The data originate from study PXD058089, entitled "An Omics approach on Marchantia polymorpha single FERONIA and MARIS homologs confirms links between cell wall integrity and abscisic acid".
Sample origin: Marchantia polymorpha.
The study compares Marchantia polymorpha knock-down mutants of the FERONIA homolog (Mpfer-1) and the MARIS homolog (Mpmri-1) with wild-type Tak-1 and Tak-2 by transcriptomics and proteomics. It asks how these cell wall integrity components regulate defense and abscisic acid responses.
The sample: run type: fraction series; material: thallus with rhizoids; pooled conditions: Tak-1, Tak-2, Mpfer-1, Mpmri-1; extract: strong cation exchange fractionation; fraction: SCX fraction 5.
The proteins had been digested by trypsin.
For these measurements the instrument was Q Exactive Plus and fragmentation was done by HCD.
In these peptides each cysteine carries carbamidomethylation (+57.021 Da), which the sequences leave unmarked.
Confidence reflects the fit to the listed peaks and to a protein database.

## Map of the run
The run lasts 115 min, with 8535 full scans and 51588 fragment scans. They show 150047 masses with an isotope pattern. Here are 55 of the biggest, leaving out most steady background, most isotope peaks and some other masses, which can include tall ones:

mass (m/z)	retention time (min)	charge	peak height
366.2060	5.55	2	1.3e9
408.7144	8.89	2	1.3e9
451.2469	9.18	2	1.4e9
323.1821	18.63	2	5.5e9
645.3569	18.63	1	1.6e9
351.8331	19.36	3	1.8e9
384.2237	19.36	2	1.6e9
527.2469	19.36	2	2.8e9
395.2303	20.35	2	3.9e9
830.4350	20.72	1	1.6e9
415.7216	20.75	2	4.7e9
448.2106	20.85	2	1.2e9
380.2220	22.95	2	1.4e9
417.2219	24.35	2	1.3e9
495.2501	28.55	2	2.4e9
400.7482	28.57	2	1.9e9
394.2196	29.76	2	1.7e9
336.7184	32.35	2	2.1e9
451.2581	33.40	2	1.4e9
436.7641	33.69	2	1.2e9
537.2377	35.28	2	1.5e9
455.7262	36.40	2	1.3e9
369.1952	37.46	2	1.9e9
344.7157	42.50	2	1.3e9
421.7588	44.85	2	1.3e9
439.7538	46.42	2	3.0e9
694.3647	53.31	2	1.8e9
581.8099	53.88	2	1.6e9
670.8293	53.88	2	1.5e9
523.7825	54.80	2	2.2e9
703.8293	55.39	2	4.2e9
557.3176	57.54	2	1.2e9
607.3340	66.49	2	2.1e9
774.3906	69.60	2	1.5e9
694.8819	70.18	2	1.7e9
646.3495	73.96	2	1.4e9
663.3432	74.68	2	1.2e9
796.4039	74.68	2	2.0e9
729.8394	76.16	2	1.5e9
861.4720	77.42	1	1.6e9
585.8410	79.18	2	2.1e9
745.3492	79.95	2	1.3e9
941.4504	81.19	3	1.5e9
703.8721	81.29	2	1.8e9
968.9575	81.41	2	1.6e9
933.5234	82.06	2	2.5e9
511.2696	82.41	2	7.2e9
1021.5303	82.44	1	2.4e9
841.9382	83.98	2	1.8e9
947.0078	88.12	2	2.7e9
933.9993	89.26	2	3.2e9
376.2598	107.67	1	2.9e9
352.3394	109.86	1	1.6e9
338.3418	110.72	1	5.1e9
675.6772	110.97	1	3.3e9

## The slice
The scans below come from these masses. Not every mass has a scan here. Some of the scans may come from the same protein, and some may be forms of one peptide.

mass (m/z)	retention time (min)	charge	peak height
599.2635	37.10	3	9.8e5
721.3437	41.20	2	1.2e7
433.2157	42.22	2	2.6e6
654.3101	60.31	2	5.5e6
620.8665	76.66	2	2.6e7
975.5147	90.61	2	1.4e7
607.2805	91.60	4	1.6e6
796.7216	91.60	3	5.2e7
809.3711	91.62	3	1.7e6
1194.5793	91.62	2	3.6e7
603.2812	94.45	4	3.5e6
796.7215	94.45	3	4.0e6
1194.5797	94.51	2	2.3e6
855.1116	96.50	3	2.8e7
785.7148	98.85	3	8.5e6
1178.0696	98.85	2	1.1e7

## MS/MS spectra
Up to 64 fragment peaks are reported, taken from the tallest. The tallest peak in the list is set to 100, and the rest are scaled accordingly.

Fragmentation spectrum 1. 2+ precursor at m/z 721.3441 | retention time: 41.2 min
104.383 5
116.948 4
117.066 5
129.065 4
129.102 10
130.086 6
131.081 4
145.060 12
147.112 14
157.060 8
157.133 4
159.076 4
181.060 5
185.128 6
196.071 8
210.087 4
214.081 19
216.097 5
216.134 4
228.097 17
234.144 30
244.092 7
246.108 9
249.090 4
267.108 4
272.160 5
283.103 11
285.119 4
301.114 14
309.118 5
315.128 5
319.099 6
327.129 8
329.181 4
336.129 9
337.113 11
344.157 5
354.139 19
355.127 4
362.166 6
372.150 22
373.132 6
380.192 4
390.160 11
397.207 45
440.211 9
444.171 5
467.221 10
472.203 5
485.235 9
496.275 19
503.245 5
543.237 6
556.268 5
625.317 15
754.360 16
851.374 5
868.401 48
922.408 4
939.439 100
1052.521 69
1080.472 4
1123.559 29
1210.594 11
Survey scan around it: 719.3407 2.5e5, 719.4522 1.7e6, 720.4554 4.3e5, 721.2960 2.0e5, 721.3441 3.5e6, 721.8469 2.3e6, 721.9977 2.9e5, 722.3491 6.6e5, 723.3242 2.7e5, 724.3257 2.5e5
Possible peptides:
  GSSSALANEEVYSK (99%)
Source protein: Serine hydroxymethyltransferase (AXG93_3384s1220, A0A176WEH5)
Assignments: 147.112 is y1; 234.144 is y2; 397.207 is y3; 496.275 is y4; 625.317 is y5; 754.360 is y6; 868.401 is y7; 939.439 is y8; 1052.521 is y9; 1123.559 is y10; 1210.594 is y11; 145.060 is b2; 390.160 is b5; 503.245 is b6; 129.102 is y1-H2O; 130.086 is y1-NH3; 216.134 is y2-H2O; 851.374 is y7-NH3; 922.408 is y8-NH3; 214.081 is b3-H2O; 301.114 is b4-H2O; 372.150 is b5-H2O; 485.235 is b6-H2O; 556.268 is b7-H2O; 117.066 is a2; 362.166 is a5; 131.081 is int. SA-CO; 157.133 is int. AL-CO; 159.076 is int. SA; 185.128 is int. AL; 216.097 is int. NE-CO; 228.097 is int. SSA-H2O; 244.092 is int. NE; 246.108 is int. SSA; 272.160 is int. SAL; 315.128 is int. ANE; 373.132 is int. NEE; 444.171 is int. ANEE; 472.203 is int. NEEV

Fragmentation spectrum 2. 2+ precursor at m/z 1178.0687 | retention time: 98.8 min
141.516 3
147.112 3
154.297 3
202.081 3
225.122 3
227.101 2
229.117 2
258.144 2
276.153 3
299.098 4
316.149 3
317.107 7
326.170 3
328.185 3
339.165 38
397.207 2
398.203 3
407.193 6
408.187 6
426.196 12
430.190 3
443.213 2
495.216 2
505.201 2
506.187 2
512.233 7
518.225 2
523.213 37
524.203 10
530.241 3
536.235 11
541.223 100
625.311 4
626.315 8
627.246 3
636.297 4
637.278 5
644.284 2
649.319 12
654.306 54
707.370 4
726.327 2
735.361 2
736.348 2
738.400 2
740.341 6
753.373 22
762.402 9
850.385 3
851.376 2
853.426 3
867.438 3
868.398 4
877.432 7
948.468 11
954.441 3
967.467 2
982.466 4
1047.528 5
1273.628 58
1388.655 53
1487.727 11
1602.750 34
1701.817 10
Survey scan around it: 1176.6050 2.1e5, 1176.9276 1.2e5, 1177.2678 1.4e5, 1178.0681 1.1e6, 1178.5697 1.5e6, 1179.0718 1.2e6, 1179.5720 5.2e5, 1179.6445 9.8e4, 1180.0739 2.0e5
Possible peptides:
  (-17.03)-QLNSDLVDVDPEVADIIEMEK (99%)
Source protein: Serine hydroxymethyltransferase (AXG93_3384s1220, A0A176WEH5)
Assignments: 147.112 is y1; 276.153 is y2; 407.193 is y3; 536.235 is y4; 649.319 is y5; 762.402 is y6; 877.432 is y7; 948.468 is y8; 1047.528 is y9; 1273.628 is y11; 1388.655 is y12; 1487.727 is y13; 1602.750 is y14; 1701.817 is y15; 225.122 is b2; 339.165 is b3; 426.196 is b4; 541.223 is b5; 654.306 is b6; 753.373 is b7; 868.398 is b8; 967.467 is b9; 258.144 is y2-H2O; 518.225 is y4-H2O; 408.187 is b4-H2O; 523.213 is b5-H2O; 636.297 is b6-H2O; 637.278 is b6-NH3; 735.361 is b7-H2O; 736.348 is b7-NH3; 850.385 is b8-H2O; 851.376 is b8-NH3; 398.203 is a4; 626.315 is a6; 202.081 is int. NS; 227.101 is int. PE; 229.117 is int. DL; 299.098 is int. NSD-H2O; 316.149 is int. SDL; 317.107 is int. NSD; 326.170 is int. PEV; 328.185 is int. DLV; 397.207 is int. PEVA; 430.190 is int. LNSD; 443.213 is int. DLVD; 512.233 is int. PEVAD; 625.311 is int. PEVADI

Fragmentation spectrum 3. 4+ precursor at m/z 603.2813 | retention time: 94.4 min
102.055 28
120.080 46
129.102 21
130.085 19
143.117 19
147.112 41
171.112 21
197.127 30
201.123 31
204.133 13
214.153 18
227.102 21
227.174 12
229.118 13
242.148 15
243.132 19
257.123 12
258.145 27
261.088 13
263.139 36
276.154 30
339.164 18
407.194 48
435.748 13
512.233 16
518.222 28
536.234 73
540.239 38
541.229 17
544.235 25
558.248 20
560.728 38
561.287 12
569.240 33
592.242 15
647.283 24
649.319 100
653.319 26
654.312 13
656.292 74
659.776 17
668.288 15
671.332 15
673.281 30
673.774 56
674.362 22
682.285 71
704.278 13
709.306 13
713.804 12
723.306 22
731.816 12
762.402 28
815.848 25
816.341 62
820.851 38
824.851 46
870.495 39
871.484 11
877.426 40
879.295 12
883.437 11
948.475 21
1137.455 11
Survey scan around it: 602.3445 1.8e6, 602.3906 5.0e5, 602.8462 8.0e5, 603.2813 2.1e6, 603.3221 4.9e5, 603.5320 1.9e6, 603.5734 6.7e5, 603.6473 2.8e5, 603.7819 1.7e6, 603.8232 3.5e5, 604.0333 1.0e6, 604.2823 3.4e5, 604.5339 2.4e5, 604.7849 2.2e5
Possible peptides: unassigned

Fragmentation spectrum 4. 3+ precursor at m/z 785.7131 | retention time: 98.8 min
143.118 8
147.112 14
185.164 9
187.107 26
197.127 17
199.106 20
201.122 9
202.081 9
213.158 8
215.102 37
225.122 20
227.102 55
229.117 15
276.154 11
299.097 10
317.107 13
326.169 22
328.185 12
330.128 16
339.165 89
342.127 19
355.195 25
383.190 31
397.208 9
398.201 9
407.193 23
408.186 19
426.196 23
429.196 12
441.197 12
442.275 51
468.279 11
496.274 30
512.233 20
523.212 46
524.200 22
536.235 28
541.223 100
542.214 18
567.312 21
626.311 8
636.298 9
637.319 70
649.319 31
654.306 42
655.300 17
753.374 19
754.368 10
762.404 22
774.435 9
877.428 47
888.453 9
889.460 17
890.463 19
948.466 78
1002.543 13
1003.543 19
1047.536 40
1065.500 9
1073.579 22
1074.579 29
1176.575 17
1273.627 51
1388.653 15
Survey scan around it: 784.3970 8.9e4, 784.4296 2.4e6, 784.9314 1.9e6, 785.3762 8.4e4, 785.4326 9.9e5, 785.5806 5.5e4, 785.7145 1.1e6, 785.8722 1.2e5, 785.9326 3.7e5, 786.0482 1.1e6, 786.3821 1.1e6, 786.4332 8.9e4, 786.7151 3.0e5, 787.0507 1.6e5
The same neutral mass as scan 2, at another charge and at about the same time. The peaks in common include that scan's y4, y5, y6, y7, y8, y9, y11 and y12.
Possible peptides:
  (-17.03)-QLNSDLVDVDPEVADIIEMEK (99%)
Source protein: Serine hydroxymethyltransferase (AXG93_3384s1220, A0A176WEH5)
Assignments: 147.112 is y1; 276.154 is y2; 407.193 is y3; 536.235 is y4; 649.319 is y5; 762.404 is y6; 877.428 is y7; 948.466 is y8; 1047.536 is y9; 1176.575 is y10; 1273.627 is y11; 637.319 is y11 2+; 1388.653 is y12; 225.122 is b2; 339.165 is b3; 426.196 is b4; 541.223 is b5; 654.306 is b6; 753.374 is b7; 408.186 is b4-H2O; 523.212 is b5-H2O; 524.200 is b5-NH3; 636.298 is b6-H2O; 197.127 is a2; 398.201 is a4; 626.311 is a6; 185.164 is int. LV-CO; 187.107 is int. VD-CO; 199.106 is int. PE-CO; 201.122 is int. DL-CO; 202.081 is int. NS; 213.158 is int. LV; 215.102 is int. VD; 227.102 is int. PE; 229.117 is int. DL; 299.097 is int. NSD-H2O; 317.107 is int. NSD; 326.169 is int. PEV; 328.185 is int. DLV; 330.128 is int. DVD; 342.127 is int. DPE; 397.208 is int. PEVA; 429.196 is int. VDVD; 441.197 is int. VDPE; 512.233 is int. PEVAD

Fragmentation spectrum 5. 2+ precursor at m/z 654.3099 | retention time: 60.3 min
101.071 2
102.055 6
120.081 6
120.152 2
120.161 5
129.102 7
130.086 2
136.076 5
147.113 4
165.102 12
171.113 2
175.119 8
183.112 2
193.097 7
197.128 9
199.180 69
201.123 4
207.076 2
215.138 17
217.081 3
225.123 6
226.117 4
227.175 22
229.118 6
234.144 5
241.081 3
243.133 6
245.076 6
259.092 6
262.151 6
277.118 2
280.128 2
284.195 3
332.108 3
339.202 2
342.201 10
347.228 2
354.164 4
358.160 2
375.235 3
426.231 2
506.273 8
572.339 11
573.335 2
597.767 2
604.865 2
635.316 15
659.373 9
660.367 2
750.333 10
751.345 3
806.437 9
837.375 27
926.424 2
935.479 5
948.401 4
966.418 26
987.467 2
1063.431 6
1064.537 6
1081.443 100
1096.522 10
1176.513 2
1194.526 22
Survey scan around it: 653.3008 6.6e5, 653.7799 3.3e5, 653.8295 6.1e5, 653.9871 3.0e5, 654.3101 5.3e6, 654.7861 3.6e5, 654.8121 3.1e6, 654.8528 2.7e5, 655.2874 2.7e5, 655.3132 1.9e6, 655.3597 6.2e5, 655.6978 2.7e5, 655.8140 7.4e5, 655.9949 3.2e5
Possible peptides:
  ILDESDEMLSR (99%)
Source protein: RNA helicase (Mp_4g09540, A0AAF6B849)
Assignments: 175.119 is y1; 262.151 is y2; 375.235 is y3; 506.273 is y4; 635.316 is y5; 837.375 is y7; 966.418 is y8; 1081.443 is y9; 1194.526 is y10; 597.767 is y10 2+; 227.175 is b2; 342.201 is b3; 948.401 is y8-H2O; 1063.431 is y9-H2O; 1176.513 is y10-H2O; 199.180 is a2; 183.112 is int. LS-H2O; 201.123 is int. LS; 217.081 is int. ES; 229.118 is int. LD; 245.076 is int. DE; 332.108 is int. DES; 358.160 is int. LDE; 102.055 is imm E

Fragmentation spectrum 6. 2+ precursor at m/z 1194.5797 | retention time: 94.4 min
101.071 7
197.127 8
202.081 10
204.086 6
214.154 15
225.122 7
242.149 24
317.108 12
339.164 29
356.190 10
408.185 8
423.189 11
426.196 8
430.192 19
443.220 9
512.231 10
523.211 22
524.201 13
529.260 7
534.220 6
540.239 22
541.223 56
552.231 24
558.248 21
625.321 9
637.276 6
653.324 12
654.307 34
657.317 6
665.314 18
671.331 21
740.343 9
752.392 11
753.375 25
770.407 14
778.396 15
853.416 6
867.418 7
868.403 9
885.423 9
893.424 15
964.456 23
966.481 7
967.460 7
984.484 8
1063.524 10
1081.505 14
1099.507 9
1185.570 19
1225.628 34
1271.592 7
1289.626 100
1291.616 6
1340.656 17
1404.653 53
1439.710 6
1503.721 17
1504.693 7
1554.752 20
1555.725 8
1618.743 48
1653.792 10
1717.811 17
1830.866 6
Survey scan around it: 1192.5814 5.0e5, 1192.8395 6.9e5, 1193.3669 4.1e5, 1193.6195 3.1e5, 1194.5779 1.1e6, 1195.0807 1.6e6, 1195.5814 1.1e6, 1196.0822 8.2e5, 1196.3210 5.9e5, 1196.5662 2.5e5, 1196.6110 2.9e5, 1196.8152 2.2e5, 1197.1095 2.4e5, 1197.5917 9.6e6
Possible peptides:
  QLNSDLVDVDPEVADIIEM(+15.99)EK (99%)
Source protein: Serine hydroxymethyltransferase (AXG93_3384s1220, A0A176WEH5)
Assignments: 423.189 is y3; 552.231 is y4; 665.314 is y5; 778.396 is y6; 893.424 is y7; 964.456 is y8; 1063.524 is y9; 1289.626 is y11; 1404.653 is y12; 1503.721 is y13; 1618.743 is y14; 1717.811 is y15; 242.149 is b2; 356.190 is b3; 443.220 is b4; 558.248 is b5; 671.331 is b6; 770.407 is b7; 885.423 is b8; 984.484 is b9; 534.220 is y4-H2O; 1225.628 is y11-CH4SO; 1340.656 is y12-CH4SO; 1439.710 is y13-CH4SO; 1554.752 is y14-CH4SO; 225.122 is b2-NH3; 339.164 is b3-NH3; 426.196 is b4-NH3; 540.239 is b5-H2O; 541.223 is b5-NH3; 653.324 is b6-H2O; 654.307 is b6-NH3; 752.392 is b7-H2O; 753.375 is b7-NH3; 867.418 is b8-H2O; 868.403 is b8-NH3; 966.481 is b9-H2O; 967.460 is b9-NH3; 1081.505 is b10-H2O; 101.071 is a1; 214.154 is a2; 1185.570 is precursor-H2O 2+; 202.081 is int. NS; 317.108 is int. NSD; 430.192 is int. LNSD; 512.231 is int. PEVAD

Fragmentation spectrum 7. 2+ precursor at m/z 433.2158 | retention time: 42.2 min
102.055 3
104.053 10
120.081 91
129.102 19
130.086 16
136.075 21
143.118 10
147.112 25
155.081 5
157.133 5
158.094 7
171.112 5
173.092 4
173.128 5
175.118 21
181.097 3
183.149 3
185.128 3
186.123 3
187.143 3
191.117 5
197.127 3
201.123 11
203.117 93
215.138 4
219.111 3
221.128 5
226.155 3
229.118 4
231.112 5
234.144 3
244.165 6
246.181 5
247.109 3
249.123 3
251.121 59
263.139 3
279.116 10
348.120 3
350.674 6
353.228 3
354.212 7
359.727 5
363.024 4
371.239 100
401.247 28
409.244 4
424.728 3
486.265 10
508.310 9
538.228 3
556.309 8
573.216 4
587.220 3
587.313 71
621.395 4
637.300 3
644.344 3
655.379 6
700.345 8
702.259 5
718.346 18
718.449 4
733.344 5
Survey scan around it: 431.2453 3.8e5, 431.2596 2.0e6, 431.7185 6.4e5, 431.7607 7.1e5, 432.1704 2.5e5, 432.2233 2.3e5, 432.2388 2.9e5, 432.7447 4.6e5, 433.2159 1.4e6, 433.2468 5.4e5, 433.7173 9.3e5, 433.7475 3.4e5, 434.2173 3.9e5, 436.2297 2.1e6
Possible peptides:
  FMTDPVR (99%)
Source protein: RNA helicase (Mp_4g09540, A0AAF6B849)
Assignments: 175.118 is y1; 371.239 is y3; 486.265 is y4; 587.313 is y5; 718.346 is y6; 279.116 is b2; 158.094 is y1-NH3; 353.228 is y3-H2O; 354.212 is y3-NH3; 700.345 is y6-H2O; 350.674 is y6-H2O 2+; 251.121 is a2; 197.127 is int. PV; 348.120 is int. MTD; 104.053 is imm M; 120.081 is imm F
Another precursor seems to contribute: M(+15.99)PLVYVK (2+), giving 147.112 is y1; 246.181 is y2; 409.244 is y3; 508.310 is y4; 621.395 is y5; 718.449 is y6

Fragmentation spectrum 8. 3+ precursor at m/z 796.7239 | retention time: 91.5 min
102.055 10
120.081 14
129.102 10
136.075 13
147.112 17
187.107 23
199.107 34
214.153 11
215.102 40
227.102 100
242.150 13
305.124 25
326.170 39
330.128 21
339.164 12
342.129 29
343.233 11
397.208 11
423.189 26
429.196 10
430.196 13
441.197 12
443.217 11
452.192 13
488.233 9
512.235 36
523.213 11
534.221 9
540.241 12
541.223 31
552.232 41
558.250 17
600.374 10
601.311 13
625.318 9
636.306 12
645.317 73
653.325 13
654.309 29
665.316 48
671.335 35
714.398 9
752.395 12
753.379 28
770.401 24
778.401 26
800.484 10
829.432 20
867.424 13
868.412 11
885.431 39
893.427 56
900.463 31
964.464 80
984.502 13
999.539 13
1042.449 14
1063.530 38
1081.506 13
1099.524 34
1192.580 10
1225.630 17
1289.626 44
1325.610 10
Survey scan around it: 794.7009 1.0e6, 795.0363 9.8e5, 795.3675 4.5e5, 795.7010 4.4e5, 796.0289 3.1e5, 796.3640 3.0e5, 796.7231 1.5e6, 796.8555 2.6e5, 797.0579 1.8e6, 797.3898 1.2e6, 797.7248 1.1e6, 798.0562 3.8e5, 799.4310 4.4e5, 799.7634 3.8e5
The same neutral mass as scan 6, in a different charge state, but 3 min earlier. The peaks in common include that scan's y3, y4, y5, y6, y7, y8, y9 and y11.
Possible peptides:
  QLNSDLVDVDPEVADIIEM(+15.99)EK (99%)
Source protein: Serine hydroxymethyltransferase (AXG93_3384s1220, A0A176WEH5)
Assignments: 147.112 is y1; 423.189 is y3; 552.232 is y4; 665.316 is y5; 778.401 is y6; 893.427 is y7; 964.464 is y8; 1063.530 is y9; 1192.580 is y10; 1289.626 is y11; 645.317 is y11 2+; 242.150 is b2; 558.250 is b5; 671.335 is b6; 770.401 is b7; 885.431 is b8; 984.502 is b9; 1099.524 is b10; 1325.610 is b12; 129.102 is y1-H2O; 488.233 is y4-CH4SO; 534.221 is y4-H2O; 714.398 is y6-CH4SO; 829.432 is y7-CH4SO; 900.463 is y8-CH4SO; 999.539 is y9-CH4SO; 1225.630 is y11-CH4SO; 636.306 is y11-H2O 2+; 339.164 is b3-NH3; 540.241 is b5-H2O; 541.223 is b5-NH3; 653.325 is b6-H2O; 654.309 is b6-NH3; 752.395 is b7-H2O; 753.379 is b7-NH3; 867.424 is b8-H2O; 1081.506 is b10-H2O; 214.153 is a2; 187.107 is int. VD-CO; 199.107 is int. PE-CO; 215.102 is int. VD; 227.102 is int. PE; 326.170 is int. PEV; 330.128 is int. DVD; 342.129 is int. DPE; 397.208 is int. PEVA; 429.196 is int. VDVD; 430.196 is int. LNSD; 441.197 is int. VDPE; 512.235 is int. PEVAD; 625.318 is int. PEVADI; 102.055 is imm E

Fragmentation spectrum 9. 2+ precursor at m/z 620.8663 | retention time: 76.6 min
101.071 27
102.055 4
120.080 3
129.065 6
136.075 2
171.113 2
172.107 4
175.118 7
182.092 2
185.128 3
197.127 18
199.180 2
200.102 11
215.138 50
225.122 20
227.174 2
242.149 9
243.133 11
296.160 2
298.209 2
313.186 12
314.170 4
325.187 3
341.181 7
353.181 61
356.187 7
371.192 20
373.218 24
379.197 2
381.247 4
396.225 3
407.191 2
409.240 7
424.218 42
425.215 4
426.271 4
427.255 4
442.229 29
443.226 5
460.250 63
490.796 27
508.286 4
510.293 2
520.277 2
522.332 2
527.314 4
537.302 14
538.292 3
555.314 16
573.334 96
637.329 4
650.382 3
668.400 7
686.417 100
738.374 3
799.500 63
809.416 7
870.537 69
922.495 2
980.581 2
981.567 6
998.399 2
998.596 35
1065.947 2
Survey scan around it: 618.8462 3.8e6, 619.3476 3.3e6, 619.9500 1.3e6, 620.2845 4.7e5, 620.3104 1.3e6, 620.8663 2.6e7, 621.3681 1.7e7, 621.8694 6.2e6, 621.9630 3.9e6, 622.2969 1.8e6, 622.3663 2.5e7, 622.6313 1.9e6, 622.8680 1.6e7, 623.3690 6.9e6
Possible peptides:
  EIQALILSPTR (99%)
Source protein: RNA helicase (Mp_4g09540, A0AAF6B849)
Assignments: 175.118 is y1; 373.218 is y3; 460.250 is y4; 573.334 is y5; 686.417 is y6; 799.500 is y7; 870.537 is y8; 998.596 is y9; 243.133 is b2; 371.192 is b3; 442.229 is b4; 555.314 is b5; 668.400 is b6; 356.187 is y3-NH3; 443.226 is y4-NH3; 427.255 is y8-NH3 2+; 980.581 is y9-H2O; 981.567 is y9-NH3; 490.796 is y9-H2O 2+; 225.122 is b2-H2O; 353.181 is b3-H2O; 424.218 is b4-H2O; 537.302 is b5-H2O; 650.382 is b6-H2O; 102.055 is a1; 215.138 is a2; 527.314 is a5; 172.107 is int. QA-CO; 185.128 is int. AL; 199.180 is int. LI-CO; 200.102 is int. QA; 227.174 is int. LI; 242.149 is int. IQ; 298.209 is int. ALI; 313.186 is int. IQA; 426.271 is int. IQAL; 101.071 is imm Q

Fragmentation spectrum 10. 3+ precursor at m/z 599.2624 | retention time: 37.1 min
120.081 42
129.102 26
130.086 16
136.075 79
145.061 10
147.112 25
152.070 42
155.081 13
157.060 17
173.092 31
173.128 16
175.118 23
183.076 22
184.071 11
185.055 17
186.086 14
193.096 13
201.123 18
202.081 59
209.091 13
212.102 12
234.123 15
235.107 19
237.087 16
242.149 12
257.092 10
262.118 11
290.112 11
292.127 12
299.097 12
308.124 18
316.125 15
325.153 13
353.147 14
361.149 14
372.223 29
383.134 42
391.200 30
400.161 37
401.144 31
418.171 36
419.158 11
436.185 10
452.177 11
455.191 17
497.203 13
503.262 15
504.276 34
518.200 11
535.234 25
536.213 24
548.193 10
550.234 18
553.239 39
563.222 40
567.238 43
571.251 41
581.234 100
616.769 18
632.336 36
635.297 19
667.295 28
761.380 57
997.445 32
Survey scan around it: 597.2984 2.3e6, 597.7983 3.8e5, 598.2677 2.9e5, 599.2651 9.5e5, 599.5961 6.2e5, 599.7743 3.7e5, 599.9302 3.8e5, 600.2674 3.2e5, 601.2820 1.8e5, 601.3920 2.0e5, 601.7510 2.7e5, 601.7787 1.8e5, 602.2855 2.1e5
Possible peptides:
  SNNFTVSSM(+15.99)HGDMPQK (95%)
Source protein: RNA helicase (Mp_4g09540, A0AAF6B849)
Assignments: 147.112 is y1; 372.223 is y3; 503.262 is y4; 567.238 is y10 2+; 616.769 is y11 2+; 667.295 is y12 2+; 202.081 is b2; 316.125 is b3; 129.102 is y1-H2O; 130.086 is y1-NH3; 535.234 is y10-CH4SO 2+; 635.297 is y12-CH4SO 2+; 184.071 is b2-H2O; 185.055 is b2-NH3; 299.097 is b3-NH3; 581.234 is b11-NH3 2+; 120.081 is imm F

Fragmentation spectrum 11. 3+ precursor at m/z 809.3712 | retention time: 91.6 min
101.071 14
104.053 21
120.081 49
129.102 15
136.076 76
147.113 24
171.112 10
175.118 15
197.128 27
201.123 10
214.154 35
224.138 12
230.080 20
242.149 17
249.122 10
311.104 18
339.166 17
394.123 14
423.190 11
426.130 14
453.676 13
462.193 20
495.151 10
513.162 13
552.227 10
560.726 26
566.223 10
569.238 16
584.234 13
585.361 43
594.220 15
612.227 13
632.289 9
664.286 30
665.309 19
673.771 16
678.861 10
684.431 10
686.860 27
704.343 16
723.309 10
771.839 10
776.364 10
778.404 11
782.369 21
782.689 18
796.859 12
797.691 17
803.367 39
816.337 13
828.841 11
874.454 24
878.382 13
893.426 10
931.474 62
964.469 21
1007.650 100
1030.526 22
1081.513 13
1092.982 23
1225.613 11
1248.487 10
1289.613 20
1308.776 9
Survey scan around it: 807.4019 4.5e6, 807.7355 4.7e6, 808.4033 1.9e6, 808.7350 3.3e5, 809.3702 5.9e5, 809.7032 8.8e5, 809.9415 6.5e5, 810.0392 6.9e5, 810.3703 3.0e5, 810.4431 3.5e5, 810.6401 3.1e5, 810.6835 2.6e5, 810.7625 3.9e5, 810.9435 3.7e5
Relative to scan 8, the neutral mass is about 37.94 Da heavier. The peaks in common include that scan's y1, y3, y4, y5, y6, y7, y8 and y11.
Possible peptides:
  QLNSDLVDVDPEVADIIEM(+15.99)EK + a calcium ion in place of two protons (+37.947 Da) (site open) (90%)
Source protein: Serine hydroxymethyltransferase (AXG93_3384s1220, A0A176WEH5)
Assignments: 147.113 is y1; 423.190 is y3; 552.227 is y4; 665.309 is y5; 778.404 is y6; 893.426 is y7; 964.469 is y8; 1289.613 is y11; 828.841 is y14 2+; 878.382 is y15 2+; 1092.982 is y19 2+; 242.149 is b2; 129.102 is y1-H2O; 224.138 is b2-H2O; 339.166 is b3-NH3; 101.071 is a1; 214.154 is a2; 803.367 is precursor-H2O 3+; 104.053 is imm M

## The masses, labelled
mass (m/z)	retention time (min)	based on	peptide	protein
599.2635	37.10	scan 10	SNNFTVSSM(+15.99)HGDMPQK	RNA helicase (A0AAF6B849)
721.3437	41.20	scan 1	GSSSALANEEVYSK	Serine hydroxymethyltransferase (A0A176WEH5)
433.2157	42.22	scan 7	FMTDPVR	RNA helicase (A0AAF6B849)
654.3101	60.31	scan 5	ILDESDEMLSR	RNA helicase (A0AAF6B849)
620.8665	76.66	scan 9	EIQALILSPTR	RNA helicase (A0AAF6B849)
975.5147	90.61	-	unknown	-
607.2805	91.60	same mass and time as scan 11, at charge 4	QLNSDLVDVDPEVADIIEM(+15.99)EK plus a calcium ion in place of two protons (+37.947 Da), site not determined	Serine hydroxymethyltransferase (A0A176WEH5)
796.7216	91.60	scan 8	QLNSDLVDVDPEVADIIEM(+15.99)EK	Serine hydroxymethyltransferase (A0A176WEH5)
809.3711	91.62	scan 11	QLNSDLVDVDPEVADIIEM(+15.99)EK plus a calcium ion in place of two protons (+37.947 Da), site not determined	Serine hydroxymethyltransferase (A0A176WEH5)
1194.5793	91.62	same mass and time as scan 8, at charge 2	QLNSDLVDVDPEVADIIEM(+15.99)EK	Serine hydroxymethyltransferase (A0A176WEH5)
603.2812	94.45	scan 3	unknown	-
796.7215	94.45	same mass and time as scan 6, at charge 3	QLNSDLVDVDPEVADIIEM(+15.99)EK	Serine hydroxymethyltransferase (A0A176WEH5)
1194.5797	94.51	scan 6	QLNSDLVDVDPEVADIIEM(+15.99)EK	Serine hydroxymethyltransferase (A0A176WEH5)
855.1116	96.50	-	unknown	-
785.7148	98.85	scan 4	(-17.03)-QLNSDLVDVDPEVADIIEMEK	Serine hydroxymethyltransferase (A0A176WEH5)
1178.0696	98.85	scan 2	(-17.03)-QLNSDLVDVDPEVADIIEMEK	Serine hydroxymethyltransferase (A0A176WEH5)

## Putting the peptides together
- Scans 1, 2, 4, 6, 8 and 11: 2 peptides of Serine hydroxymethyltransferase (AXG93_3384s1220, A0A176WEH5). These scans cover residues 29-42 and 57-77 of its 524 residues.
- Scans 5, 7, 9 and 10: 4 peptides of RNA helicase (Mp_4g09540, A0AAF6B849). These scans cover residues 105-115, 184-194, 231-237 and 298-313 of its 410 residues.